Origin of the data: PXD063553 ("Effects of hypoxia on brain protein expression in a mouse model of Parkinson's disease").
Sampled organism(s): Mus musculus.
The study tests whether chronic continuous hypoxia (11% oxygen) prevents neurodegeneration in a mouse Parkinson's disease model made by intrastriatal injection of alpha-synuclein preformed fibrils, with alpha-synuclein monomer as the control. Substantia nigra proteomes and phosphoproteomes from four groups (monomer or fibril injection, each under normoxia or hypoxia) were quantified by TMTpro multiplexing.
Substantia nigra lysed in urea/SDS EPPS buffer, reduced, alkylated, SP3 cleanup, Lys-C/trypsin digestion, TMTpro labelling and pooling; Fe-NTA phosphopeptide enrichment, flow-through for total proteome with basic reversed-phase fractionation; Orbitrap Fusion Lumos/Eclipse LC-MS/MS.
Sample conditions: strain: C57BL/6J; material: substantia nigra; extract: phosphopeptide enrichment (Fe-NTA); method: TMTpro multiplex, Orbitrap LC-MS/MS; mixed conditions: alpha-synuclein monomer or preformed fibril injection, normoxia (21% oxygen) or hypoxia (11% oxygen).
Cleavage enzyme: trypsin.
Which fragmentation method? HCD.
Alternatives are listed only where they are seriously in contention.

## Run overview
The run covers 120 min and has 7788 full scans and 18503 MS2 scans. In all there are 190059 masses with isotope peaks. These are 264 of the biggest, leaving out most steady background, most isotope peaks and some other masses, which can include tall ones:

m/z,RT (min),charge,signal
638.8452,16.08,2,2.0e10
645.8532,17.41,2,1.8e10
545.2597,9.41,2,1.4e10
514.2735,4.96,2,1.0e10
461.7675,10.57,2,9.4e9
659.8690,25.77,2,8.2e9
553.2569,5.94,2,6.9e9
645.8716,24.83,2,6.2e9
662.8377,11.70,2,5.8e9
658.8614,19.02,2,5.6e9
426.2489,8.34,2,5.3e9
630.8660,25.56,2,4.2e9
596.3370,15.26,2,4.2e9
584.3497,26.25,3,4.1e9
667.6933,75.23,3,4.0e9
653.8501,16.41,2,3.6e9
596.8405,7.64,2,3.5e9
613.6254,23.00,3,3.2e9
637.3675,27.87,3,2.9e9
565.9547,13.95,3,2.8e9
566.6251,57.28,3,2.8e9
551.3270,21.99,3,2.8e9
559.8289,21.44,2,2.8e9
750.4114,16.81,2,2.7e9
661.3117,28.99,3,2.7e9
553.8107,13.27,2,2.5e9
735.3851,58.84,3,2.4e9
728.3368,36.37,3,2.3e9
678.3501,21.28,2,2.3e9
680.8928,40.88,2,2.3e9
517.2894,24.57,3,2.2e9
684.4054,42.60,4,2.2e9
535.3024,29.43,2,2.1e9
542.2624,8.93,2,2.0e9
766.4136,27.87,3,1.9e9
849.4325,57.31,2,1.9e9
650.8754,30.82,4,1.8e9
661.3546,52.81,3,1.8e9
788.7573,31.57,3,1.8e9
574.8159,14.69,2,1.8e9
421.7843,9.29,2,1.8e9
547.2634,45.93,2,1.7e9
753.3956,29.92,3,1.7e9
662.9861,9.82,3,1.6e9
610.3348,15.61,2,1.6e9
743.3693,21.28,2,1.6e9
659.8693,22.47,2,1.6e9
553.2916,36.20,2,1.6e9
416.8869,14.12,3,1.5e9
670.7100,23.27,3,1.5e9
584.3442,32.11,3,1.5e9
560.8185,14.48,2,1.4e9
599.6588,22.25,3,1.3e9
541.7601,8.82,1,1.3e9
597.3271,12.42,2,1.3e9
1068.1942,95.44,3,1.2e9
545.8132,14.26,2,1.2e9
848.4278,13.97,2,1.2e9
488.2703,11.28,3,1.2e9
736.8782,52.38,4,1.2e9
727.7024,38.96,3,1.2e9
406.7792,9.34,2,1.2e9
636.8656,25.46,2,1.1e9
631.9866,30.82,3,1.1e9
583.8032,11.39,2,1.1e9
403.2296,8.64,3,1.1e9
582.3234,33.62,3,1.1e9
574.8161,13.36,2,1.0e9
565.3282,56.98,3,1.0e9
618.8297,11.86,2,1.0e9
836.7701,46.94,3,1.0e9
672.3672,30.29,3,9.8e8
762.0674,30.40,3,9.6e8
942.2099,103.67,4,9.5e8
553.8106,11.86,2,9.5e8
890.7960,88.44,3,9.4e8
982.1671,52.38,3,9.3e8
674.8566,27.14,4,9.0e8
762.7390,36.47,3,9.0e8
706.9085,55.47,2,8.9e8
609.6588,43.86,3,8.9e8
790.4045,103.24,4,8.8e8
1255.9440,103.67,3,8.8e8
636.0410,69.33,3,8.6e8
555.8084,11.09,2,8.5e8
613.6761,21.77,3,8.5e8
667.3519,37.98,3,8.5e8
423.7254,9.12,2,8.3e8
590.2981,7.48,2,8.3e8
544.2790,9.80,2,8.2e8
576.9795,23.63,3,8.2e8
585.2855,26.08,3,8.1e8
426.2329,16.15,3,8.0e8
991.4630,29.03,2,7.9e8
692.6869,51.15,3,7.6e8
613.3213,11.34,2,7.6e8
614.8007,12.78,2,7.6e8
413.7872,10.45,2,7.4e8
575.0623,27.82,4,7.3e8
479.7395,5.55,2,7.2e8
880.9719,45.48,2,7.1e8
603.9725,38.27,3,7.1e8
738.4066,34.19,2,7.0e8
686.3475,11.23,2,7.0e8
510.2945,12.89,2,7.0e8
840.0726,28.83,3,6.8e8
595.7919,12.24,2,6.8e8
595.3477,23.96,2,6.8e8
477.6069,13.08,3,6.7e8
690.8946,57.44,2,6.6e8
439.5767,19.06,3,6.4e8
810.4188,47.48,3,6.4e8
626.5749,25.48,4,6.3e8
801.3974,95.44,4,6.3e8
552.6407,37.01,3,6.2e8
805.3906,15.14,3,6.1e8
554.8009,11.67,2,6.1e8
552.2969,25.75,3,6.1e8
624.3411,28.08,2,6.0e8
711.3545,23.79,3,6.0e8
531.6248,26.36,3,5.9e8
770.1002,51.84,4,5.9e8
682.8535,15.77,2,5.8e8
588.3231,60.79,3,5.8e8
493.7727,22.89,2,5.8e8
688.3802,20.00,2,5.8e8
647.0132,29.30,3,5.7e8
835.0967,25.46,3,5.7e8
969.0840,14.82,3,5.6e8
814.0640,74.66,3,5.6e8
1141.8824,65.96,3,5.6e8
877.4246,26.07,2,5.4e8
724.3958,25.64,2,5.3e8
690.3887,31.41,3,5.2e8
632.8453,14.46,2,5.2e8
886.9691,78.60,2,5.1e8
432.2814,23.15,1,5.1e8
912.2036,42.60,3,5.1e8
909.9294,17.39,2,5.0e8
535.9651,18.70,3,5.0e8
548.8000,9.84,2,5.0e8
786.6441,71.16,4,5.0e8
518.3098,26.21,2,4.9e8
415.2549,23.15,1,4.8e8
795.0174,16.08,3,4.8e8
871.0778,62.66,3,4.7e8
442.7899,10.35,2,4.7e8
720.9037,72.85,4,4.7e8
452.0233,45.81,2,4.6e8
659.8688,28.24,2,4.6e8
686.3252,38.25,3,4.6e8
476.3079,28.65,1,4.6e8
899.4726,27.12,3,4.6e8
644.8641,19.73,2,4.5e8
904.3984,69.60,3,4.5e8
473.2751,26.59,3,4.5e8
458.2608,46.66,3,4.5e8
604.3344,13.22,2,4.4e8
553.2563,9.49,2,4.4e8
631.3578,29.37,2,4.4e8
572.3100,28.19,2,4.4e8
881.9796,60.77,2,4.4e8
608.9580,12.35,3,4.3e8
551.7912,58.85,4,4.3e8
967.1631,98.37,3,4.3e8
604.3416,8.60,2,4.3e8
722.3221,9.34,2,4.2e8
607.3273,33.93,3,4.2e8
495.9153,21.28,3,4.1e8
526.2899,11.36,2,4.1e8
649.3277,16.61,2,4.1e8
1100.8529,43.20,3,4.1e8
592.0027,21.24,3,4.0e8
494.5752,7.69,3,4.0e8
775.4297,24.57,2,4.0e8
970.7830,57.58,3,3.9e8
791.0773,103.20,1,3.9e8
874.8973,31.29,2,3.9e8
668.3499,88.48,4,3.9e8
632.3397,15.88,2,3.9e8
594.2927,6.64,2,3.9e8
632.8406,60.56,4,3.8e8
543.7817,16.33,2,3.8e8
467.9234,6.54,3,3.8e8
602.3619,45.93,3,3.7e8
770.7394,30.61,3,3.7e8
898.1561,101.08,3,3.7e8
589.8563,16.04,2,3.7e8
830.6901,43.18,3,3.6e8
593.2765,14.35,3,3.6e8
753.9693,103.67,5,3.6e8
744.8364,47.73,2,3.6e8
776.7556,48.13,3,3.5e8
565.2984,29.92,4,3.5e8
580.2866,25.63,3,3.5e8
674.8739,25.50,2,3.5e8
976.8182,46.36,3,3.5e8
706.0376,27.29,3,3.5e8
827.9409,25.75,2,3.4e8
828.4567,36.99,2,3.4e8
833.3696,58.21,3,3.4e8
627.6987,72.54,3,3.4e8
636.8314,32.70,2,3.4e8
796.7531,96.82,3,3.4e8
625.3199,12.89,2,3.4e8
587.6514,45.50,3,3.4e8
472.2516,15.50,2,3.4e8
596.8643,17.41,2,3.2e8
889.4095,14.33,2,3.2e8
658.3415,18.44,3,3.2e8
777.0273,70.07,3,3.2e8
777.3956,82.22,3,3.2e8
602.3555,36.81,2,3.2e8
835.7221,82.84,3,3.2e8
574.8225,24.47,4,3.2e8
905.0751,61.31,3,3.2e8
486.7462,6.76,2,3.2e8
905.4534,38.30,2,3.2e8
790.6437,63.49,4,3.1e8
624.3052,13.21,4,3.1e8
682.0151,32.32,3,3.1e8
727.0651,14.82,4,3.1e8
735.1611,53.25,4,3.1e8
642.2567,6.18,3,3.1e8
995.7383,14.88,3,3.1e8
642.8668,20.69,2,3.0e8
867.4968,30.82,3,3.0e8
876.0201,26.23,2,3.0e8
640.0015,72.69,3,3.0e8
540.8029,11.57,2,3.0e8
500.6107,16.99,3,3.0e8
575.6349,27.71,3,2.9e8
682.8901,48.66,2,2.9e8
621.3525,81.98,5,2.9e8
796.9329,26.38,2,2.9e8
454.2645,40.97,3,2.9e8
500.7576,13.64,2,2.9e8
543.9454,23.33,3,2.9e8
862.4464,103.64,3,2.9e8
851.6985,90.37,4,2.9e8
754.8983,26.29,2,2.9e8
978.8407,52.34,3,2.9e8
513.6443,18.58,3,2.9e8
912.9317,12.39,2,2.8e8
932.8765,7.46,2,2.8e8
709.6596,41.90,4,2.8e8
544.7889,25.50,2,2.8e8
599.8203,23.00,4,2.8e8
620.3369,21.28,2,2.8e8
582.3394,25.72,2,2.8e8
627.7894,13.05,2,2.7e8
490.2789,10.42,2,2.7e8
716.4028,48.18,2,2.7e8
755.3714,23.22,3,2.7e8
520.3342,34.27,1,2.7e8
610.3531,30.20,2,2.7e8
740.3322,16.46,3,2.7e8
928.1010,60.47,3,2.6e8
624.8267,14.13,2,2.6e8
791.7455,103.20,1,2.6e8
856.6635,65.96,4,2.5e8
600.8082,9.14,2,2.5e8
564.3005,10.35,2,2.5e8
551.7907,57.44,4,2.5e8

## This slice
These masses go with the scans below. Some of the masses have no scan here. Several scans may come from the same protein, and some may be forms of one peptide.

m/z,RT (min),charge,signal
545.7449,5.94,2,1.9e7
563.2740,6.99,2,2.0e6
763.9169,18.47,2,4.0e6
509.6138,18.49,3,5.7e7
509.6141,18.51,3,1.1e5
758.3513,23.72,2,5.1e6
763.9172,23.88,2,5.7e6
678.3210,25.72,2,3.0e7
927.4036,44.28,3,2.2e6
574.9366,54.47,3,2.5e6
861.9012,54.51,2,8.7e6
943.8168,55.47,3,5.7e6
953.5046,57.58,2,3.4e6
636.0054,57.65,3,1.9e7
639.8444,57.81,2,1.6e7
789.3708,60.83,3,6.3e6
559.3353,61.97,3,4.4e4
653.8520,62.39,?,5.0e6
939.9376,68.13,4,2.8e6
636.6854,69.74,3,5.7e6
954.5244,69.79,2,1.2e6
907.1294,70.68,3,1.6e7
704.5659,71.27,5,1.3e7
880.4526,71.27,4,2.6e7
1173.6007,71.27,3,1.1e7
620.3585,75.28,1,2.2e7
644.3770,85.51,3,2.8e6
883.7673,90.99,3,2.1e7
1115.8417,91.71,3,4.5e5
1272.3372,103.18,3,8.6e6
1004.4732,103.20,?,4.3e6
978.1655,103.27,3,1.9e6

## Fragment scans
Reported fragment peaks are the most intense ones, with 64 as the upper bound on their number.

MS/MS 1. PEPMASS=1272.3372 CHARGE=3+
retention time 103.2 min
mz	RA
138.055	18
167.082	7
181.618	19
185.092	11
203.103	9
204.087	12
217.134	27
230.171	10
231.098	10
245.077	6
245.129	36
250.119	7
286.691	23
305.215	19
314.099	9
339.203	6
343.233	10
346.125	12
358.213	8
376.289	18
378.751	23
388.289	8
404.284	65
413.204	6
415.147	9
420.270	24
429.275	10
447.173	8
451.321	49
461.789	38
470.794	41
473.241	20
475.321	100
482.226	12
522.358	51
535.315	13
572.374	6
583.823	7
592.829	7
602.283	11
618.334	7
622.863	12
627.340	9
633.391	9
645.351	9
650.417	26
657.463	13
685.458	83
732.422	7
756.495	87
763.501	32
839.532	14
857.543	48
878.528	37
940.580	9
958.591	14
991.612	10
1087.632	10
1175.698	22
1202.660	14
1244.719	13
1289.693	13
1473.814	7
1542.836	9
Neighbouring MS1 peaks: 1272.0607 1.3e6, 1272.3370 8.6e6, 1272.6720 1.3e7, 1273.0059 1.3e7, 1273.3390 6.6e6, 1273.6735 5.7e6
ID: (tmtpro)-VAPLATTEDSLASIPFIDEPTS(ph)PSIDLQAK(tmtpro)
Confidence: firm, 98%
Protein: Rho GTPase-activating protein 23 (Arhgap23, Q69ZH9)
Fragment ions:
- internal-PS-H2O, 167.08
- internal-PS, 185.09
- internal-TT, 203.10
- internal-PF-CO, 217.13
- internal-TE, 231.10
- internal-ED, 245.08
- internal-PF, 245.13
- tag ion, 305.22
- internal-TED, 346.13
- internal-IPF, 358.21
- a1, 376.29
- b1, 404.28
- internal-PSID, 413.20
- internal-TTED, 447.17
- y1, 451.32
- internal-PFID, 473.24
- b2, 475.32
- y2, 522.36
- b3, 572.37
- internal-PFIDE, 602.28
- y9-H3PO4++, 622.86
- y3-NH3, 633.39
- y3, 650.42
- a4, 657.46
- b4, 685.46
- b5, 756.50
- y4, 763.50
- b6-H2O, 839.53
- b6, 857.54
- y5, 878.53
- b7-H2O, 940.58
- b7, 958.59
- y6, 991.61
- b8, 1087.63
- y8, 1175.70
- b9, 1202.66
- y9-H3PO4, 1244.72
- b10, 1289.69
- b12, 1473.81
- b13-H2O, 1542.84

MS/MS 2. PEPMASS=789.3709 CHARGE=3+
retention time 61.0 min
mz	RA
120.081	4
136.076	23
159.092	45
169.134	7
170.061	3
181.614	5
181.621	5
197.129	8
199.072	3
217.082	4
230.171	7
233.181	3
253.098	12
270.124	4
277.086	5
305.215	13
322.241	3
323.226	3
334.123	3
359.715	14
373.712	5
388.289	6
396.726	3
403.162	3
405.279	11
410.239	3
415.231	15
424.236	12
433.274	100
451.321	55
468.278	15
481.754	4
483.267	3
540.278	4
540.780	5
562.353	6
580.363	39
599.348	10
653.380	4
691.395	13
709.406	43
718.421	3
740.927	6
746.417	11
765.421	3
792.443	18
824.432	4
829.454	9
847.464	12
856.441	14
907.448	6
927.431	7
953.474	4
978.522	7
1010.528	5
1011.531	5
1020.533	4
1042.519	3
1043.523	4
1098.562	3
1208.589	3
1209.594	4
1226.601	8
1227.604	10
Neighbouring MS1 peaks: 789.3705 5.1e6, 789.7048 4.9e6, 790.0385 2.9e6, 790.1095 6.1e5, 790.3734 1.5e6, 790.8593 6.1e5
ID: (tmtpro)-QPS(ph)FTYSEWM(ox)EEK(tmtpro)
Confidence: firm, 99%
Protein: Tyrosine-protein phosphatase non-receptor type 5 (Ptpn5, P54830)
Fragment ions:
- Imm-F, 120.08
- Imm-Y, 136.08
- Imm-W, 159.09
- internal-SE-H2O, 199.07
- internal-SE, 217.08
- internal-M(ox)E, 277.09
- tag ion, 305.22
- internal-WM(ox), 334.12
- internal-SEW, 403.16
- a1, 405.28
- b1, 433.27
- y1, 451.32
- y2-H2O, 562.35
- y2, 580.36
- b3-H3PO4, 599.35
- y3-H2O, 691.40
- y3, 709.41
- b4-H3PO4, 746.42
- y4-CH4SO, 792.44
- b5-H3PO4, 847.46
- y4, 856.44
- b5-H2O, 927.43
- y5-CH4SO, 978.52
- b6-H3PO4, 1010.53
- b6-H3PO4 isotope, 1011.53
- y5, 1042.52
- b8-H3PO4, 1226.60
- b8-H3PO4 isotope, 1227.60

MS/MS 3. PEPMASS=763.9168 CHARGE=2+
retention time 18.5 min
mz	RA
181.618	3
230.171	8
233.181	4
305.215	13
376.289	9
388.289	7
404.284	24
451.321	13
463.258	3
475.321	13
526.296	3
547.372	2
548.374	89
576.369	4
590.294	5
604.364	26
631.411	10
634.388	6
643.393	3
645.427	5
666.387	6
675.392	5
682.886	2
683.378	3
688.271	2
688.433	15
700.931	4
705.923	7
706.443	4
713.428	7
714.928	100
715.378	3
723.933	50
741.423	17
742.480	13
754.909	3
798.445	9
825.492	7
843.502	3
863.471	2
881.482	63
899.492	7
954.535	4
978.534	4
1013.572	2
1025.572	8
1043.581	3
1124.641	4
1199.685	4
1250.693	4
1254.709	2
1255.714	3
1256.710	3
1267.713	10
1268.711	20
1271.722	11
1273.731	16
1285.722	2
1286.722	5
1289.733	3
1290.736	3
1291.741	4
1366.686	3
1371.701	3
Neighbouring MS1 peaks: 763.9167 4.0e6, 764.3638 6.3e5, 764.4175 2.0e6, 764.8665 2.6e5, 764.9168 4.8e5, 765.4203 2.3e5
ID: (tmtpro)-VAEHGT(ph)PK(tmtpro)
Confidence: firm, 99%
Protein: Rho guanine nucleotide exchange factor 12 (Arhgef12, Q8R4H2)
Fragment ions:
- tag ion, 305.22
- a1, 376.29
- b1, 404.28
- y1, 451.32
- b2, 475.32
- y2, 548.37
- a3, 576.37
- b3, 604.36
- y3-H3PO4, 631.41
- y4-H3PO4, 688.43
- a4, 713.43
- parent-H3PO4++, 714.93
- b4, 741.42
- parent-H2O++, 754.91
- b5, 798.45
- y5-H3PO4, 825.49
- b6-H3PO4, 881.48
- y6-H3PO4, 954.54
- b7-H3PO4, 978.53
- y7-H3PO4, 1025.57

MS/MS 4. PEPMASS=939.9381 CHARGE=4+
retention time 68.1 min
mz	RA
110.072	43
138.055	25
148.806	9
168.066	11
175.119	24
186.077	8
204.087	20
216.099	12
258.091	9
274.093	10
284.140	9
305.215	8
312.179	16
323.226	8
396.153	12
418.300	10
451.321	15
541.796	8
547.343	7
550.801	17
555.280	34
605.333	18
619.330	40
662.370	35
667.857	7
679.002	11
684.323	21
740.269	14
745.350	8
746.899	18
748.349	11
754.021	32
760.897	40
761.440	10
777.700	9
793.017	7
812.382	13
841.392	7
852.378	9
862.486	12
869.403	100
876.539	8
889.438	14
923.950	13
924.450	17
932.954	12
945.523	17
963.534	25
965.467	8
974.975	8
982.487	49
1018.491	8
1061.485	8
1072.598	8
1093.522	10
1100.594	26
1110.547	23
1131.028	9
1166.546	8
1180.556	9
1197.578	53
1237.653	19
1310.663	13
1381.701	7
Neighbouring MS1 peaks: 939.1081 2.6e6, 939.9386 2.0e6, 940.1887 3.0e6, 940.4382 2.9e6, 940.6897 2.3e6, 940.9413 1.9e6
ID: (tmtpro)-LEDVTTHHPWPC(cam)STS(ph)QDALSQLGQEGWHR
Confidence: tentative, 45%
Runners-up: (tmtpro)-LEDVTTHHPWPC(cam)S(ph)TSQDALSQLGQEGWHR (tentative, 40%); (tmtpro)-LEDVTTHHPWPC(cam)ST(ph)SQDALSQLGQEGWHR (speculative, 15%)
These differ only in where the modification sits.
Protein: Rho GTPase-activating protein 23 (Arhgap23, Q69ZH9)
Fragment ions for the leading candidate:
- Imm-H, 110.07
- y1, 175.12
- internal-SQ, 216.10
- internal-PC(cam), 258.09
- internal-PW, 284.14
- tag ion, 305.22
- y2, 312.18
- b1, 418.30
- b7-H2O++, 541.80
- b2, 547.34
- b7++, 550.80
- y4, 555.28
- b8++, 619.33
- b3, 662.37
- b9++, 667.86
- y5, 684.32
- b10++, 760.90
- b4, 761.44
- y6, 812.38
- y7-NH3, 852.38
- b5, 862.49
- y7, 869.40
- b12++, 889.44
- b13-H2O++, 923.95
- b13-H2O++ isotope, 924.45
- b13++, 932.95
- b6-H2O, 945.52
- b6, 963.53
- y8-NH3, 965.47
- y8, 982.49
- a7, 1072.60
- y9-NH3, 1093.52
- b7, 1100.59
- y9, 1110.55
- y10-NH3, 1180.56
- y10, 1197.58
- b8, 1237.65
- y11, 1310.66
- y12, 1381.70

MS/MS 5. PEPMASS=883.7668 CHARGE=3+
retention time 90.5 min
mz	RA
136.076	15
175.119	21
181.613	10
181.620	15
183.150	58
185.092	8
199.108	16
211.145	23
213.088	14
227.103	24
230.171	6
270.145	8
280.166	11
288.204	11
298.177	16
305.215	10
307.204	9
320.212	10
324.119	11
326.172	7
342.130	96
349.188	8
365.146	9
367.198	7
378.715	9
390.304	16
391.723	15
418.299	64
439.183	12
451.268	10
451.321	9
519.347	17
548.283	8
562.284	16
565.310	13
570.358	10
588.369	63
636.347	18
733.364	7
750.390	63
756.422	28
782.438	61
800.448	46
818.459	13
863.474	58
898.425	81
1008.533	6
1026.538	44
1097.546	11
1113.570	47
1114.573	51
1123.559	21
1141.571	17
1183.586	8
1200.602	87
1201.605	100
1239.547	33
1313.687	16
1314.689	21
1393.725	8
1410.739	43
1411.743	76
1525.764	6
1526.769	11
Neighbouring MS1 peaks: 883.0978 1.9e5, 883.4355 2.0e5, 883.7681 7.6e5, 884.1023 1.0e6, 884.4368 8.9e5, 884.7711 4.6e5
ID: (tmtpro)-LTS(ph)PDPEDPLSSYINANYIR
Confidence: firm, 99%
Protein: Tyrosine-protein phosphatase non-receptor type 5 (Ptpn5, P54830)
Fragment ions:
- Imm-Y, 136.08
- y1, 175.12
- internal-PL-CO, 183.15
- internal-PD-CO, 185.09
- internal-PE-CO, 199.11
- internal-PL, 211.15
- internal-PD, 213.09
- internal-PE, 227.10
- internal-PLS-H2O, 280.17
- y2, 288.20
- internal-PLS, 298.18
- tag ion, 305.22
- internal-DPE-H2O, 324.12
- internal-DPL, 326.17
- internal-DPE, 342.13
- a1, 390.30
- b1, 418.30
- internal-PDPE, 439.18
- y3, 451.27
- b2, 519.35
- y4-NH3, 548.28
- y4, 565.31
- b3-H3PO4, 588.37
- y5, 636.35
- y6-NH3, 733.36
- y6, 750.39
- b5-H3PO4, 800.45
- y7, 863.47
- b5, 898.43
- y8, 1026.54
- y9, 1113.57
- y9 isotope, 1114.57
- b8-H3PO4, 1141.57
- y10-NH3, 1183.59
- y10, 1200.60
- y10 isotope, 1201.61
- b8, 1239.55
- y11, 1313.69
- y11 isotope, 1314.69
- y12-NH3, 1393.73
- y12, 1410.74
- y13, 1525.76
- y13 isotope, 1526.77

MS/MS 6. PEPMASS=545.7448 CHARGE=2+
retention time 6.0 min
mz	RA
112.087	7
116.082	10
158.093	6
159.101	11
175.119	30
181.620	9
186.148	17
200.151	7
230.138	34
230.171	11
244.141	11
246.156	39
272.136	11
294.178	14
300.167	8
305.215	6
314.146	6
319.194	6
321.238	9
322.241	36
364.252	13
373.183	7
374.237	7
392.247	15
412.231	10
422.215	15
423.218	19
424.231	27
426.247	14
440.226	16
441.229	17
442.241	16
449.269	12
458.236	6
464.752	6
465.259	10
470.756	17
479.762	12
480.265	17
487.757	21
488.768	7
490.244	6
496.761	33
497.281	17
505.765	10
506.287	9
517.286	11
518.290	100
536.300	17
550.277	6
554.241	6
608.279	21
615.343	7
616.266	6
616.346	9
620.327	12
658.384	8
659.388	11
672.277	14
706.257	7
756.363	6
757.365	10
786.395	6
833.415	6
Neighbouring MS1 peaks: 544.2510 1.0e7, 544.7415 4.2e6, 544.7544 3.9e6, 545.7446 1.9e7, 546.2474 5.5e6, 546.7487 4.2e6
ID: no peptide assigned

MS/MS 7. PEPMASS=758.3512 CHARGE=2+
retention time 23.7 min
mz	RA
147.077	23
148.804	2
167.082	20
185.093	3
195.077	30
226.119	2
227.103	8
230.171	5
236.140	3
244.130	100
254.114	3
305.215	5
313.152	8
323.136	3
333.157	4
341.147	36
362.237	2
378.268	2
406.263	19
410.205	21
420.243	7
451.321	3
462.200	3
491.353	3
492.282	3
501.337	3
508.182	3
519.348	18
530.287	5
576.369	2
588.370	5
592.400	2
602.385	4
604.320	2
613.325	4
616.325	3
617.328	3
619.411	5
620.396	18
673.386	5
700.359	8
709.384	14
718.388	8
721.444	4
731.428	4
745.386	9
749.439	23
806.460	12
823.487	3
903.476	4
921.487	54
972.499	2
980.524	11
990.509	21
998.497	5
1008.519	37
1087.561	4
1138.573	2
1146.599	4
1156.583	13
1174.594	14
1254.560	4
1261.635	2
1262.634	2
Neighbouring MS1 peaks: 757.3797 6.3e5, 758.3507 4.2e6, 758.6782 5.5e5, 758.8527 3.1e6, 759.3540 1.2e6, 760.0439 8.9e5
ID: (tmtpro)-TLTEGDSPS(ph)PQ
Confidence: firm, 99%
Protein: Transmembrane ascorbate-dependent reductase CYB561 (Cyb561, Q60720)
Fragment ions:
- y1, 147.08
- internal-SP-H2O, 167.08
- internal-SP, 185.09
- y2-H2O, 226.12
- y2-NH3, 227.10
- y2, 244.13
- tag ion, 305.22
- y3-H3PO4, 313.15
- a1, 378.27
- b1, 406.26
- y4-H3PO4, 410.21
- a2, 491.35
- b2-H2O, 501.34
- y4, 508.18
- b2, 519.35
- a3, 592.40
- b3-H2O, 602.39
- b3, 620.40
- a4, 721.44
- b4-H2O, 731.43
- b4, 749.44
- b5, 806.46
- b6-H2O, 903.48
- b6, 921.49
- a7, 980.52
- b7-H2O, 990.51
- b7, 1008.52
- b8-H2O, 1087.56
- b9-H3PO4, 1174.59
- b9-H2O, 1254.56

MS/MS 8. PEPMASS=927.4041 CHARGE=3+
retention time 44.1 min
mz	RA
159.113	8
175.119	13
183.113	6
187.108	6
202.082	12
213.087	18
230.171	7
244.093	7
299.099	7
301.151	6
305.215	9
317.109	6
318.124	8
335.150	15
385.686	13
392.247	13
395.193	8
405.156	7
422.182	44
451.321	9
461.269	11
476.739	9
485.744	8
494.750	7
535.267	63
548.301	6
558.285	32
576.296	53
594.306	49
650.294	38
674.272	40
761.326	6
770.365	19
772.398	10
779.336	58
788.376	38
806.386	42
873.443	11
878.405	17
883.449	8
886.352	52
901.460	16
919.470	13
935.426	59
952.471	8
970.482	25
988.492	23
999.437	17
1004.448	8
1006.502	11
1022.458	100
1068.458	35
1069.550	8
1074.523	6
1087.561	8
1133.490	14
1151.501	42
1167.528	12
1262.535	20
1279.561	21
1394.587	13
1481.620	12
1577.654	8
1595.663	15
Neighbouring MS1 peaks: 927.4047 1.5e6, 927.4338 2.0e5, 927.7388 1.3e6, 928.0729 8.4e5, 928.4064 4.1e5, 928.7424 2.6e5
ID: (tmtpro)-SS(ph)DPDLSVNSDQESGVEDLSC(cam)R
Confidence: firm, 98%
Protein: Phosphatidylinositol-3-phosphate phosphatase MTMR7 (Mtmr7, Q9Z2C9)
Fragment ions:
- internal-SV-CO, 159.11
- y1, 175.12
- internal-SV, 187.11
- internal-NS, 202.08
- internal-DP, 213.09
- internal-DQ, 244.09
- internal-NSD-H2O, 299.10
- internal-SVN, 301.15
- tag ion, 305.22
- internal-NSD, 317.11
- y2-NH3, 318.12
- y2, 335.15
- b1, 392.25
- y3-NH3, 405.16
- y3, 422.18
- b2-H3PO4, 461.27
- y4, 535.27
- b3-H3PO4, 576.30
- y5, 650.29
- b3, 674.27
- y6-H2O, 761.33
- y6, 779.34
- b5-H3PO4, 788.38
- y7, 878.41
- b5, 886.35
- b6-H3PO4, 901.46
- y8, 935.43
- b7-H3PO4, 988.49
- b6, 999.44
- y9-H2O, 1004.45
- y9, 1022.46
- b7-H2O, 1068.46
- b8-H3PO4, 1087.56
- y10-H2O, 1133.49
- y10, 1151.50
- b8-H2O, 1167.53
- y11-NH3, 1262.54
- y11, 1279.56
- y12, 1394.59
- y13, 1481.62
- y14-H2O, 1577.65
- y14, 1595.66

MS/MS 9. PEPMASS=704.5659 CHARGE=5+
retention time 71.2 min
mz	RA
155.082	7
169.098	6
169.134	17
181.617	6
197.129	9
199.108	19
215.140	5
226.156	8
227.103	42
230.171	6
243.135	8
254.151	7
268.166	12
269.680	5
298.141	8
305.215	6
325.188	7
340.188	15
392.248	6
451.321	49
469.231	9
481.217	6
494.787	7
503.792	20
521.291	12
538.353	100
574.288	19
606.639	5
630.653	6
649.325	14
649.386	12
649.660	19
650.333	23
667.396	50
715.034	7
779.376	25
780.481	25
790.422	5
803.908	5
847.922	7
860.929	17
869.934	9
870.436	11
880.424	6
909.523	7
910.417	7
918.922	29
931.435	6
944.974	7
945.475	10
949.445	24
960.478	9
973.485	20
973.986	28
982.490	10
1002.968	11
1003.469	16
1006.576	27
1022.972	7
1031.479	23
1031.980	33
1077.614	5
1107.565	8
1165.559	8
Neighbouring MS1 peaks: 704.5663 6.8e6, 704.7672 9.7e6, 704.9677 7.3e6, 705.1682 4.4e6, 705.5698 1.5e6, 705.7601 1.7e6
ID: (tmtpro)-SEEETS(ph)PLVTHQNPAGPVAIAPELESK(tmtpro)
Confidence: good, 95%
Protein: Neutral amino acid transporter A (Slc1a4, O35874)
Fragment ions:
- internal-GP, 155.08
- internal-PA, 169.10
- internal-PV-CO, 169.13
- internal-PV, 197.13
- internal-PE-CO, 199.11
- internal-EL-CO, 215.14
- internal-PE, 227.10
- internal-EL, 243.14
- internal-GPV, 254.15
- internal-PVA, 268.17
- y2++, 269.68
- internal-APE, 298.14
- tag ion, 305.22
- internal-AGPV, 325.19
- internal-PEL, 340.19
- b1, 392.25
- y1, 451.32
- internal-PELE, 469.23
- internal-THQN, 481.22
- y6-H2O++, 494.79
- y6++, 503.79
- b2, 521.29
- y2, 538.35
- y3-H2O, 649.39
- b3, 650.33
- y3, 667.40
- b4, 779.38
- y4, 780.48
- b13-H3PO4++, 869.93
- b13-H3PO4++ isotope, 870.44
- b5, 880.42
- y5, 909.52
- b13-NH3++, 910.42
- b13++, 918.92
- b6-H3PO4, 949.45
- b16-H3PO4++, 982.49
- b15++, 1002.97
- b15++ isotope, 1003.47
- y6, 1006.58
- b16-NH3++, 1022.97
- b16++, 1031.48
- b16++ isotope, 1031.98
- y7, 1077.61

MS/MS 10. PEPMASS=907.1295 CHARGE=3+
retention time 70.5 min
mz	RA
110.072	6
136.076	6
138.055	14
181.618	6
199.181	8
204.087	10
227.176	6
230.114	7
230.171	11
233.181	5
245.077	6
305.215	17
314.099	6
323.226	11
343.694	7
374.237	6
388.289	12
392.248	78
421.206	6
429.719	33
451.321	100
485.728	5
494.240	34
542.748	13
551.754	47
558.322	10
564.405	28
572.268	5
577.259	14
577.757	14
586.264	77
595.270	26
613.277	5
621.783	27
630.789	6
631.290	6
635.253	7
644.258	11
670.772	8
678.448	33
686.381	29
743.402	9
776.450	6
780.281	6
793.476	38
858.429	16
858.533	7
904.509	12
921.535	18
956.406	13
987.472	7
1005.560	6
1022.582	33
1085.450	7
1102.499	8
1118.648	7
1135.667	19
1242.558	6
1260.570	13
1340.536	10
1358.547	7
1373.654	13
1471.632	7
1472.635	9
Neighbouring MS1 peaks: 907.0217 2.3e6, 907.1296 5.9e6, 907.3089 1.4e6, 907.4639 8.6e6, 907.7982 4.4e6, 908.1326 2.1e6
ID: (tmtpro)-SPS(ph)QGDEDSALILTQDNLK(tmtpro)
Confidence: fair, 65%
Runners-up: (tmtpro)-S(ph)PSQGDEDSALILTQDNLK(tmtpro) (speculative, 30%)
These differ only in where the modification sits.
Protein: Phosphatidylinositol-3-phosphate phosphatase MTMR7 (Mtmr7, Q9Z2C9)
Fragment ions for the leading candidate:
- internal-LI-CO, 199.18
- internal-LI, 227.18
- internal-TQ, 230.11
- internal-DE, 245.08
- tag ion, 305.22
- b1, 392.25
- y1, 451.32
- b3-H3PO4, 558.32
- y2, 564.41
- y3, 678.45
- b4-H3PO4, 686.38
- b5-H3PO4, 743.40
- y4-NH3, 776.45
- y4, 793.48
- b6-H3PO4, 858.43
- y5-NH3, 904.51
- y5, 921.54
- b6, 956.41
- b7-H3PO4, 987.47
- y6-NH3, 1005.56
- y6, 1022.58
- b7, 1085.45
- b8-H3PO4, 1102.50
- y7-NH3, 1118.65
- y7, 1135.67
- b10-H3PO4, 1260.57
- b10-H2O, 1340.54
- b10, 1358.55
- b11-H3PO4, 1373.65
- b11, 1471.63
- b11 isotope, 1472.64

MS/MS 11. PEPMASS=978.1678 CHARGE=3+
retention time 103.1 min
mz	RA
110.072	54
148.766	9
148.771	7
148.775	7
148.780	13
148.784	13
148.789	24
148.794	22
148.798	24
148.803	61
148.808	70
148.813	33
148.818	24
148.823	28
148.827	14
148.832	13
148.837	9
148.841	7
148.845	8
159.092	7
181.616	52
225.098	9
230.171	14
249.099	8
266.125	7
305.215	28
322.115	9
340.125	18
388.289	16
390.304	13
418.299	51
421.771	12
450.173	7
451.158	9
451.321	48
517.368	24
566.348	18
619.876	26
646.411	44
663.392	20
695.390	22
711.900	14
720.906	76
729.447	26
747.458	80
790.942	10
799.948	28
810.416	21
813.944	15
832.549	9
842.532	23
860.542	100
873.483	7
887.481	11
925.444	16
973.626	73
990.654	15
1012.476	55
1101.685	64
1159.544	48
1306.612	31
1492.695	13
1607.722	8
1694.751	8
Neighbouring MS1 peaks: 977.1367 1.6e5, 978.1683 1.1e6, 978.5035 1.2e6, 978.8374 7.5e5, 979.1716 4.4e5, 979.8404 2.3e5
ID: (tmtpro)-IVETLIQHSDWFFSDDEDK(tmtpro)
Confidence: firm, 99%
Protein: Rho GTPase-activating protein 23 (Arhgap23, Q69ZH9)
Fragment ions:
- Imm-H, 110.07
- Imm-W, 159.09
- internal-HS, 225.10
- internal-QH, 266.13
- tag ion, 305.22
- internal-HSD-H2O, 322.12
- internal-HSD, 340.13
- a1, 390.30
- b1, 418.30
- y1, 451.32
- b2, 517.37
- y2, 566.35
- b8++, 619.88
- b3, 646.41
- b9++, 663.39
- y3, 695.39
- b10-H2O++, 711.90
- b10++, 720.91
- b4-H2O, 729.45
- b4, 747.46
- y4, 810.42
- b11++, 813.94
- a5, 832.55
- b5-H2O, 842.53
- b5, 860.54
- b12++, 887.48
- y5, 925.44
- b6, 973.63
- y6, 1012.48
- b7, 1101.69
- y7, 1159.54
- y8, 1306.61
- y9, 1492.70
- y10, 1607.72
- y11, 1694.75

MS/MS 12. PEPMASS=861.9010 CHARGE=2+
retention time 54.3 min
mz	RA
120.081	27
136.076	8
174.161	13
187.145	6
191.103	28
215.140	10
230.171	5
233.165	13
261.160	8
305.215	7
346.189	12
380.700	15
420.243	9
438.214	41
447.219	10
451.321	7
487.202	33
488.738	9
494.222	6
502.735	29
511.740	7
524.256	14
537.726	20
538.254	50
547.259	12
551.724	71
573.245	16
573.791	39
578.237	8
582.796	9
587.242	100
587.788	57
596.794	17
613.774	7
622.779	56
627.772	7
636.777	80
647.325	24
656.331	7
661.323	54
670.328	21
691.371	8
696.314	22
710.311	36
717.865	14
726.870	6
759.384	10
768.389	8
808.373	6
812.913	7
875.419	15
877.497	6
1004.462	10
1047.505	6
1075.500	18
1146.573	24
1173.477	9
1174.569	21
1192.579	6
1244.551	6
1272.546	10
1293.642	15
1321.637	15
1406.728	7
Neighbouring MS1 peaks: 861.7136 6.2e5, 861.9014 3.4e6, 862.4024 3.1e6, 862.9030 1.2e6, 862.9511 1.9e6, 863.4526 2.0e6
ID: (tmtpro)-DRDS(ph)DEAVFLTA
Confidence: firm, 99%
Protein: Phosphatidylinositol-3-phosphate phosphatase MTMR7 (Mtmr7, Q9Z2C9)
Fragment ions:
- Imm-F, 120.08
- internal-LT-CO, 187.15
- y2, 191.10
- internal-LT, 215.14
- internal-FL-CO, 233.17
- internal-FL, 261.16
- tag ion, 305.22
- b1, 420.24
- b6-H3PO4++, 502.74
- b7-H3PO4++, 538.25
- b6++, 551.72
- b7-H2O++, 578.24
- b7++, 587.24
- b8-H3PO4++, 587.79
- b8-H2O++, 627.77
- b8++, 636.78
- b9-H3PO4++, 661.32
- b3, 691.37
- b9++, 710.31
- b10-H3PO4++, 717.87
- b11-H3PO4++, 768.39
- b11-H2O++, 808.37
- parent-H3PO4++, 812.91
- b5-H3PO4, 875.42
- b6-H3PO4, 1004.46
- b7-H3PO4, 1075.50
- b7, 1173.48
- b8-H3PO4, 1174.57
- a8, 1244.55
- b8, 1272.55
- b9-H3PO4, 1321.64

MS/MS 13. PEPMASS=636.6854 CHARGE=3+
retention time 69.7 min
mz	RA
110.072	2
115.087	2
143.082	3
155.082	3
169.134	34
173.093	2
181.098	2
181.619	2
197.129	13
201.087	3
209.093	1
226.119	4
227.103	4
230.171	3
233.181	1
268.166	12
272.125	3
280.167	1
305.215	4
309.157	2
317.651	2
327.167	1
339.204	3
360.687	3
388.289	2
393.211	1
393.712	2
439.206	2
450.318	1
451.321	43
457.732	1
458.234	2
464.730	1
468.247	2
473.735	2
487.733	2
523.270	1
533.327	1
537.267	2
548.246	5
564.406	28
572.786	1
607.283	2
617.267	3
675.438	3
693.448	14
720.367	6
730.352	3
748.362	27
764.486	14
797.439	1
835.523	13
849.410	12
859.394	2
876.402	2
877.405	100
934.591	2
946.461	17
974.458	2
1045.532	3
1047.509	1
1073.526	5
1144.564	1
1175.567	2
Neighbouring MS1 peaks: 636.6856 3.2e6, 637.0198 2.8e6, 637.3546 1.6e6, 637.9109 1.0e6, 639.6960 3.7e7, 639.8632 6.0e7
ID: (tmtpro)-Y(ph)SLEPVAAELK(tmtpro)
Confidence: firm, 99%
Protein: Phosphoglycerate kinase 1 (Pgk1, P09411)
Fragment ions:
- internal-AA-CO, 115.09
- internal-AA, 143.08
- internal-PV-CO, 169.13
- internal-AE-CO, 173.09
- internal-PV, 197.13
- internal-AE, 201.09
- internal-EP-H2O, 209.09
- internal-EP, 227.10
- internal-PVA, 268.17
- internal-AAE, 272.13
- tag ion, 305.22
- internal-PVAA, 339.20
- y1, 451.32
- internal-PVAAE, 468.25
- b1, 548.25
- y2, 564.41
- a2, 607.28
- b2-H2O, 617.27
- y3-H2O, 675.44
- y3, 693.45
- a3, 720.37
- b3-H2O, 730.35
- b3, 748.36
- y4, 764.49
- y5, 835.52
- a4, 849.41
- b4-H2O, 859.39
- b4, 877.41
- y6, 934.59
- a5, 946.46
- b5, 974.46
- a6, 1045.53
- b6, 1073.53
- b7, 1144.56

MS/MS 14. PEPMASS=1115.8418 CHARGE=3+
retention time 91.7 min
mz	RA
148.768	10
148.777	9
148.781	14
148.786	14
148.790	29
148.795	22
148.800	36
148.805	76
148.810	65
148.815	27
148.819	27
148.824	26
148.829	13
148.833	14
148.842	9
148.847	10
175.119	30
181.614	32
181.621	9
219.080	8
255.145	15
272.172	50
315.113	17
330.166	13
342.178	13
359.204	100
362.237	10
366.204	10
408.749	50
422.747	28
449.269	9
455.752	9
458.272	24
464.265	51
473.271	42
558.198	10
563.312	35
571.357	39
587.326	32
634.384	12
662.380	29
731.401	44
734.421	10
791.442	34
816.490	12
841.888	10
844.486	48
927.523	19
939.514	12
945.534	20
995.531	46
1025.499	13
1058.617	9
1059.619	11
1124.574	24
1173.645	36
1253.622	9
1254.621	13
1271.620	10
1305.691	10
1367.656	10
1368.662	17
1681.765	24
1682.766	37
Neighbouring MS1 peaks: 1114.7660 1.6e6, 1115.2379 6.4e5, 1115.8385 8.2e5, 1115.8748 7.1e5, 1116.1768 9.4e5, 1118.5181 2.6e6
ID: (tmtpro)-GSNVS(ph)LTLDMC(cam)TPGC(cam)NEEGFGYLVSPR with an M+1 precursor
Confidence: firm, 99%
Protein: Tyrosine-protein phosphatase non-receptor type 5 (Ptpn5, P54830)
Fragment ions:
- y1, 175.12
- y2-NH3, 255.15
- y2, 272.17
- internal-PGC(cam), 315.11
- internal-TLD, 330.17
- y3-NH3, 342.18
- y3, 359.20
- b1, 362.24
- b2, 449.27
- y4, 458.27
- internal-PGC(cam)NE, 558.20
- b3, 563.31
- y5, 571.36
- a4, 634.38
- b4, 662.38
- b5-H3PO4, 731.40
- y6, 734.42
- y7, 791.44
- b6-H3PO4, 844.49
- b7-H3PO4, 945.53
- y9, 995.53
- b7-H2O, 1025.50
- b8-H3PO4, 1058.62
- b8-H3PO4 isotope, 1059.62
- y10, 1124.57
- b9-H3PO4, 1173.65
- y11, 1253.62
- y11 isotope, 1254.62
- b9, 1271.62
- y12, 1367.66
- y12 isotope, 1368.66
- y15, 1681.77
- y15 isotope, 1682.77

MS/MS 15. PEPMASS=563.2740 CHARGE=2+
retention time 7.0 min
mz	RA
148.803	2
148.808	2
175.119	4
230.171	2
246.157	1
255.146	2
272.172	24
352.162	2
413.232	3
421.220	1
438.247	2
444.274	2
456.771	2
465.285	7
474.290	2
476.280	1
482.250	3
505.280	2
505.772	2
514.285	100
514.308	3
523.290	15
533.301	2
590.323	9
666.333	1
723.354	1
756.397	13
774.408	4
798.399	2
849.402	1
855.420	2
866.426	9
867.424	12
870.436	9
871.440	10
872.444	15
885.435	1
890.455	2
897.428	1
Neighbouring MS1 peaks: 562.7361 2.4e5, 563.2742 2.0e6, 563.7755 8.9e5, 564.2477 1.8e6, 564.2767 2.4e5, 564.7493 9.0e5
ID: (tmtpro)-GGGGGPS(ph)PR
Confidence: firm, 99%
Protein: a variant or close relative of Rho GTPase-activating protein 23 (Arhgap23, Q69ZH9)
Fragment ions:
- y1, 175.12
- y2-NH3, 255.15
- y2, 272.17
- y4-H3PO4, 438.25
- b3, 476.28
- parent-H3PO4++, 514.29
- b4, 533.30
- b5, 590.32
- y8-H3PO4, 666.33
- b7-H3PO4, 756.40

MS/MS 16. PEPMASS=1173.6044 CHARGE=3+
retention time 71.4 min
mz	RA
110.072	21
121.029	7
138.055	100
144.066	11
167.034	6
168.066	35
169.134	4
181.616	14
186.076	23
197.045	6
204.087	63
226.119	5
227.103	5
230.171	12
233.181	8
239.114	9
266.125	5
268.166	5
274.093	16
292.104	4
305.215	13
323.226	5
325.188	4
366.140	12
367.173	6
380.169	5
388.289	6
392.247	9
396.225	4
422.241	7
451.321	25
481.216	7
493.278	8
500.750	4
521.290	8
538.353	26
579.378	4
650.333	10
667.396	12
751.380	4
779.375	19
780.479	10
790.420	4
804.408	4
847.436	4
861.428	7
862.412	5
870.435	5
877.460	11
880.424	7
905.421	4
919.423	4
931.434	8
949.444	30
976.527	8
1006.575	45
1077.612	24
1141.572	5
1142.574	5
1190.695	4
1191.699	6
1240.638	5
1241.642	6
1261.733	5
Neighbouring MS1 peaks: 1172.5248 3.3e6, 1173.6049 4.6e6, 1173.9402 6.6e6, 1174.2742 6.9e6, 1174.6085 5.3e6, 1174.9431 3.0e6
The same neutral mass as scan 9, in a different charge state and at about the same time. The peaks in common include that scan's b4, b5, y1, y2, y3, y4, y6 and y7.
ID: (tmtpro)-SEEETS(ph)PLVTHQNPAGPVAIAPELESK(tmtpro)
Confidence: good, 95%
Protein: Neutral amino acid transporter A (Slc1a4, O35874)
Fragment ions:
- Imm-H, 110.07
- internal-PAG, 226.12
- internal-PVA, 268.17
- tag ion, 305.22
- internal-AGPV, 325.19
- internal-THQ, 367.17
- internal-HQN, 380.17
- b1, 392.25
- internal-PAGPV, 422.24
- y1, 451.32
- internal-THQN, 481.22
- internal-PAGPVA, 493.28
- b2, 521.29
- y2, 538.35
- b3, 650.33
- y3, 667.40
- a4, 751.38
- b4, 779.38
- y4, 780.48
- b5-H2O, 862.41
- b5, 880.42
- b6-H3PO4, 949.44
- y6, 1006.58
- y7, 1077.61
- y8, 1190.70
- y8 isotope, 1191.70
- y9, 1261.73

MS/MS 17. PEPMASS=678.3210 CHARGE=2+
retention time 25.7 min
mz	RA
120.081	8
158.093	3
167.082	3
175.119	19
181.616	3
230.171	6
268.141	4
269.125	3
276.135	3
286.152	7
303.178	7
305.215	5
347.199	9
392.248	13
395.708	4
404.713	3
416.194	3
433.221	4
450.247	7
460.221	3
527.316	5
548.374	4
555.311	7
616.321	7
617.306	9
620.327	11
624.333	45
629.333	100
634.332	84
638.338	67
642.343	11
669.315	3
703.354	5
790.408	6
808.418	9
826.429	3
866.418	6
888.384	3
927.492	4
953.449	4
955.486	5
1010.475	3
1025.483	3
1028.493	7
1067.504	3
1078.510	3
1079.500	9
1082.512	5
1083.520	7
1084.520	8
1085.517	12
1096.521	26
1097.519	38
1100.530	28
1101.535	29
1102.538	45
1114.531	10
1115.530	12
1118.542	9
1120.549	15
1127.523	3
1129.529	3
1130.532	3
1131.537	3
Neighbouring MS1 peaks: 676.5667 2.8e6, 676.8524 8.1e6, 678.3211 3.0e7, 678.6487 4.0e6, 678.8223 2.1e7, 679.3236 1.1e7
ID: (tmtpro)-SYS(ph)PSFQR
Confidence: firm, 99%
Protein: Rho GTPase-activating protein 23 (Arhgap23, Q69ZH9)
Fragment ions:
- Imm-F, 120.08
- y1-NH3, 158.09
- y1, 175.12
- internal-FQ, 276.14
- y2-NH3, 286.15
- y2, 303.18
- tag ion, 305.22
- b1, 392.25
- y3-NH3, 433.22
- y3, 450.25
- internal-PSFQ, 460.22
- a2, 527.32
- b2, 555.31
- y5-H2O, 616.32
- y5-NH3, 617.31
- b3-H3PO4, 624.33
- parent-H3PO4++, 629.33
- y5, 634.33
- parent-H2O++, 669.32
- y6-H3PO4, 703.35
- b5-H3PO4, 808.42
- y7-H3PO4, 866.42
- b5-H2O, 888.38
- b6-H3PO4, 955.49

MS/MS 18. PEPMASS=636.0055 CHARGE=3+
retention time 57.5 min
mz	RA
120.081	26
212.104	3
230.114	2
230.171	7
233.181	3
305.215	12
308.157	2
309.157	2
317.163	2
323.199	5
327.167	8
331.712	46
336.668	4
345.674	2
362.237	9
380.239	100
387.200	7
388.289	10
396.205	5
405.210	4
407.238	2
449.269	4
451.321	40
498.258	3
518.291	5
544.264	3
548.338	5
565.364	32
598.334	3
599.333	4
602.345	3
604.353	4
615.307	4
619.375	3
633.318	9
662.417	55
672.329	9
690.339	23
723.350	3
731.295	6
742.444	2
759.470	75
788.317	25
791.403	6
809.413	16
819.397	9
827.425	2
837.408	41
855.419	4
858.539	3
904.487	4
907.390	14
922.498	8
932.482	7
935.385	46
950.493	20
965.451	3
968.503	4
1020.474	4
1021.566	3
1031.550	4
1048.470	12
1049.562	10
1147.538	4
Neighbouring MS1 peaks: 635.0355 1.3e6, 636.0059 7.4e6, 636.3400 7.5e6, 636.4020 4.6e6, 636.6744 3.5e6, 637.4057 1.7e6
ID: (tmtpro)-GSS(ph)DGFIVPPNK(tmtpro)
Confidence: good, 95%
Protein: Adhesion G protein-coupled receptor L3 (Adgrl3, Q80TS3)
Fragment ions:
- Imm-F, 120.08
- internal-PN, 212.10
- tag ion, 305.22
- internal-PPN, 309.16
- y3-NH3++, 323.20
- y3++, 331.71
- b1, 362.24
- y4++, 380.24
- b2, 449.27
- y1, 451.32
- b3-H3PO4, 518.29
- y2-NH3, 548.34
- y2, 565.36
- b4-H3PO4, 633.32
- y3, 662.42
- b5-H3PO4, 690.34
- b4, 731.30
- y4-NH3, 742.44
- y4, 759.47
- b5, 788.32
- b6-H3PO4, 837.41
- y5, 858.54
- a6, 907.39
- b6, 935.39
- b7-H3PO4, 950.49
- a7, 1020.47
- b7, 1048.47
- b8-H3PO4, 1049.56
- b8, 1147.54

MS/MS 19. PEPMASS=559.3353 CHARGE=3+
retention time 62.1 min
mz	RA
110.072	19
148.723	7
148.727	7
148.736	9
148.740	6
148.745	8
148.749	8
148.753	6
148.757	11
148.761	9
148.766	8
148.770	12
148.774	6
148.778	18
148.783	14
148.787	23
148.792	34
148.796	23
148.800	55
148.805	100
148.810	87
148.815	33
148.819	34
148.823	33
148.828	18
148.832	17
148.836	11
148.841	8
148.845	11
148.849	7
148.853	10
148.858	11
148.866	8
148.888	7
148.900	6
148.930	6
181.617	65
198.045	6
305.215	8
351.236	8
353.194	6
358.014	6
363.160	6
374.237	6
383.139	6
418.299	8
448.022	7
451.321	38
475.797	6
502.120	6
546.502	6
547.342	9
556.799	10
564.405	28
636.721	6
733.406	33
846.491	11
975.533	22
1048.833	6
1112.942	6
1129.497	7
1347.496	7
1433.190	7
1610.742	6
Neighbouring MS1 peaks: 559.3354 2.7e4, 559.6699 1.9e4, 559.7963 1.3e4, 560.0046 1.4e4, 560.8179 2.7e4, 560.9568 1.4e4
ID: (tmtpro)-IEADLEHLK(tmtpro)
Confidence: firm, 99%
Protein: Rho guanine nucleotide exchange factor 12 (Arhgef12, Q8R4H2)
Fragment ions:
- Imm-H, 110.07
- tag ion, 305.22
- y3++, 351.24
- b1, 418.30
- y1, 451.32
- b2, 547.34
- b7++, 556.80
- y2, 564.41
- b4, 733.41
- b5, 846.49
- b6, 975.53

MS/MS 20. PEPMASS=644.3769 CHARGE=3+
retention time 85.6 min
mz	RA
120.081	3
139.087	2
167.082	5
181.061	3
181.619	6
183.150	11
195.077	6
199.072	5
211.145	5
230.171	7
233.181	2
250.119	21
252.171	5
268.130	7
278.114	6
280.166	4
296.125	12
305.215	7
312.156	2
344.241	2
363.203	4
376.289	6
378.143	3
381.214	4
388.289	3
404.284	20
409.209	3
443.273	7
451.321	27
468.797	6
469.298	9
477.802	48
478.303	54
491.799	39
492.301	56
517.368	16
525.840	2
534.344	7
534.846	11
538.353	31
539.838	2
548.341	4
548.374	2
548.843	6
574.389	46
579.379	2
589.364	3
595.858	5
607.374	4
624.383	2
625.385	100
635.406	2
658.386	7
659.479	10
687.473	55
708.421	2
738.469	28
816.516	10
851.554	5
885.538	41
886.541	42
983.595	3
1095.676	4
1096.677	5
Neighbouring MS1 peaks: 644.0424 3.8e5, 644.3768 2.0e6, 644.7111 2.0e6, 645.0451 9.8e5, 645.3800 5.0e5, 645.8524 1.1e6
ID: (tmtpro)-VLGLES(ph)PLISSK(tmtpro)
Confidence: firm, 99%
Protein: Rho guanine nucleotide exchange factor 12 (Arhgef12, Q8R4H2)
Fragment ions:
- internal-PL-CO, 183.15
- internal-PL, 211.15
- tag ion, 305.22
- a1, 376.29
- internal-S(ph)PL, 378.14
- b1, 404.28
- y1, 451.32
- b2, 517.37
- y2, 538.35
- b3, 574.39
- y3-H2O, 607.37
- y3, 625.39
- a4, 659.48
- b4, 687.47
- y4, 738.47
- b5, 816.52
- y5, 851.55
- b6-H3PO4, 885.54
- b6-H3PO4 isotope, 886.54
- b8-H3PO4, 1095.68
- b8-H3PO4 isotope, 1096.68

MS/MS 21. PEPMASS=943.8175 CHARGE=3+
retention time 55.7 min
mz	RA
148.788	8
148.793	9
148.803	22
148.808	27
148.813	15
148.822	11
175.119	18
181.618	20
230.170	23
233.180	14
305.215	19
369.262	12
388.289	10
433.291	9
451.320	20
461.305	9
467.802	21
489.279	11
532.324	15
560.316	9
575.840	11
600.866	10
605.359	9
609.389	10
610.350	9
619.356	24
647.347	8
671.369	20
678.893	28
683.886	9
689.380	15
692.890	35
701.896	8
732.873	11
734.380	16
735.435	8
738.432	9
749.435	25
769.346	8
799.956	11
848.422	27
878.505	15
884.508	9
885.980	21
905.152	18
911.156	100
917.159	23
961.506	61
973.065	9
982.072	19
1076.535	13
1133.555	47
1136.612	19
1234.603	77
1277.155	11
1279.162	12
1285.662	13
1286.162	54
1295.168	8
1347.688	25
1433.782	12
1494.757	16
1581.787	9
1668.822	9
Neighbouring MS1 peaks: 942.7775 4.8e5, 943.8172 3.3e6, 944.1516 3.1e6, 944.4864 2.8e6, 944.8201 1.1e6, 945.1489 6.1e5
ID: (tmtpro)-K(tmtpro)QS(ph)ESSFITGDINSSASLNR
Confidence: firm, 99%
Protein: Adhesion G protein-coupled receptor L3 (Adgrl3, Q80TS3)
Fragment ions:
- y1, 175.12
- tag ion, 305.22
- b1++, 369.26
- b2++, 433.29
- b3-H3PO4++, 467.80
- y4, 489.28
- b4-H3PO4++, 532.32
- y5, 560.32
- b5-H3PO4++, 575.84
- b6-H3PO4++, 619.36
- y6, 647.35
- b7-H3PO4++, 692.89
- b7-H2O++, 732.87
- y7, 734.38
- b8-H3PO4++, 749.44
- b9-H3PO4++, 799.96
- y8, 848.42
- b11-H3PO4++, 885.98
- parent-H3PO4+++, 911.16
- y9, 961.51
- y10, 1076.54
- y11, 1133.56
- y12, 1234.60
- y13, 1347.69
- y14, 1494.76
- y15, 1581.79
- y16, 1668.82

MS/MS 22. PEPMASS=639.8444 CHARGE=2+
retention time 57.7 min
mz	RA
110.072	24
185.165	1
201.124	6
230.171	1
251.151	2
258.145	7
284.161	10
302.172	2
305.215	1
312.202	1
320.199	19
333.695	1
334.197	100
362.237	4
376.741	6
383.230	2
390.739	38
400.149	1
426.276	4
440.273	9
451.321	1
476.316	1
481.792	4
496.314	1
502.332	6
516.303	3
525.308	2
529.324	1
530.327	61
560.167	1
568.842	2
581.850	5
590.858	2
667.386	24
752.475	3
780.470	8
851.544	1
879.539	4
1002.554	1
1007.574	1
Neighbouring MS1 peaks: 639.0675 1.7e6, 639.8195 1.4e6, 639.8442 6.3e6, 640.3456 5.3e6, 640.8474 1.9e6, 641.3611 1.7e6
ID: (tmtpro)-GPAHLVTS(ph)L
Confidence: fair, 75%
Runners-up: (tmtpro)-GPAHLVT(ph)SL (speculative, 25%)
These differ only in where the modification sits.
Protein: Adhesion G protein-coupled receptor L3 (Adgrl3, Q80TS3)
Fragment ions for the leading candidate:
- Imm-H, 110.07
- y2-H3PO4, 201.12
- internal-HL, 251.15
- y3-H3PO4, 302.17
- tag ion, 305.22
- b4++, 334.20
- b1, 362.24
- b5++, 390.74
- y3, 400.15
- b6++, 440.27
- b7-H2O++, 481.79
- a3, 502.33
- b8-H3PO4++, 525.31
- b3, 530.33
- parent-H3PO4++, 590.86
- b4, 667.39
- a5, 752.48
- b5, 780.47
- a6, 851.54
- b6, 879.54

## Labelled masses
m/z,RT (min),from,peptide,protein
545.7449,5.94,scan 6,unassigned,-
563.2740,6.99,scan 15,(tmtpro)-GGGGGPS(ph)PR,a variant or close relative of Arhgap23
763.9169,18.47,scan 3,(tmtpro)-VAEHGT(ph)PK(tmtpro),Arhgef12
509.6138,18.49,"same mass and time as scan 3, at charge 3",(tmtpro)-VAEHGT(ph)PK(tmtpro),Arhgef12
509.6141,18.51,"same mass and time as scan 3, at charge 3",(tmtpro)-VAEHGT(ph)PK(tmtpro),Arhgef12
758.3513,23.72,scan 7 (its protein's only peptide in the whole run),(tmtpro)-TLTEGDSPS(ph)PQ,Cyb561 (rests on one peptide)
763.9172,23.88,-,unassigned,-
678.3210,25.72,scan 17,(tmtpro)-SYS(ph)PSFQR,Arhgap23
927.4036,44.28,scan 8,(tmtpro)-SS(ph)DPDLSVNSDQESGVEDLSC(cam)R,Mtmr7
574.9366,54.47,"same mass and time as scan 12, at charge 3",(tmtpro)-DRDS(ph)DEAVFLTA,Mtmr7
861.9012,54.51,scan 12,(tmtpro)-DRDS(ph)DEAVFLTA,Mtmr7
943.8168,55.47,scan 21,(tmtpro)-K(tmtpro)QS(ph)ESSFITGDINSSASLNR,Adgrl3
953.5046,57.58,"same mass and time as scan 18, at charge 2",(tmtpro)-GSS(ph)DGFIVPPNK(tmtpro),Adgrl3
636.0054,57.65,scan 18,(tmtpro)-GSS(ph)DGFIVPPNK(tmtpro),Adgrl3
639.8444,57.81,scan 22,(tmtpro)-GPAHLVTS(ph)L (site uncertain),Adgrl3
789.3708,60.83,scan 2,(tmtpro)-QPS(ph)FTYSEWM(ox)EEK(tmtpro),Ptpn5
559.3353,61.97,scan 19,(tmtpro)-IEADLEHLK(tmtpro),Arhgef12
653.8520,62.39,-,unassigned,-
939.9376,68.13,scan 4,(tmtpro)-LEDVTTHHPWPC(cam)STS(ph)QDALSQLGQEGWHR (site uncertain),Arhgap23
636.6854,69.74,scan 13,(tmtpro)-Y(ph)SLEPVAAELK(tmtpro),Pgk1
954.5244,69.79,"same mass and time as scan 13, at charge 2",(tmtpro)-Y(ph)SLEPVAAELK(tmtpro),Pgk1
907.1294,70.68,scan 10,(tmtpro)-SPS(ph)QGDEDSALILTQDNLK(tmtpro) (site uncertain),Mtmr7
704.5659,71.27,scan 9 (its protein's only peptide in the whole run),(tmtpro)-SEEETS(ph)PLVTHQNPAGPVAIAPELESK(tmtpro),Slc1a4 (rests on one peptide)
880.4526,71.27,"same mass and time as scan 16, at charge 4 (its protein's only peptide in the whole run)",(tmtpro)-SEEETS(ph)PLVTHQNPAGPVAIAPELESK(tmtpro),Slc1a4 (rests on one peptide)
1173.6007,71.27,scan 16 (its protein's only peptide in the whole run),(tmtpro)-SEEETS(ph)PLVTHQNPAGPVAIAPELESK(tmtpro),Slc1a4 (rests on one peptide)
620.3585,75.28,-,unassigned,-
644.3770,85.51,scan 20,(tmtpro)-VLGLES(ph)PLISSK(tmtpro),Arhgef12
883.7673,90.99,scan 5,(tmtpro)-LTS(ph)PDPEDPLSSYINANYIR,Ptpn5
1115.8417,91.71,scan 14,(tmtpro)-GSNVS(ph)LTLDMC(cam)TPGC(cam)NEEGFGYLVSPR with an M+1 precursor,Ptpn5
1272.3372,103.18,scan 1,(tmtpro)-VAPLATTEDSLASIPFIDEPTS(ph)PSIDLQAK(tmtpro),Arhgap23
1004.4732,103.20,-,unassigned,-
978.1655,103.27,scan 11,(tmtpro)-IVETLIQHSDWFFSDDEDK(tmtpro),Arhgap23

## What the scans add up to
- Scans 1, 4, 11, 15 and 17: 5 peptides of Rho GTPase-activating protein 23 (Arhgap23, Q69ZH9) or of its close relatives.
- Scans 2, 5 and 14: 3 peptides of Tyrosine-protein phosphatase non-receptor type 5 (Ptpn5, P54830). These scans cover residues 164-176, 220-246 and 317-336 of its 541 residues.
- Scans 3, 19 and 20: 3 peptides of Rho guanine nucleotide exchange factor 12 (Arhgef12, Q8R4H2). These scans cover residues 731-738, 1180-1191 and 1509-1517 of its 1543 residues.
- Scans 8, 10 and 12: 3 peptides of Phosphatidylinositol-3-phosphate phosphatase MTMR7 (Mtmr7, Q9Z2C9). These scans cover residues 593-633 and 649-660 of its 660 residues.
- Scans 18, 21 and 22: 3 peptides of Adhesion G protein-coupled receptor L3 (Adgrl3, Q80TS3). These scans cover residues 1252-1271, 1507-1518 and 1529-1537 of its 1537 residues.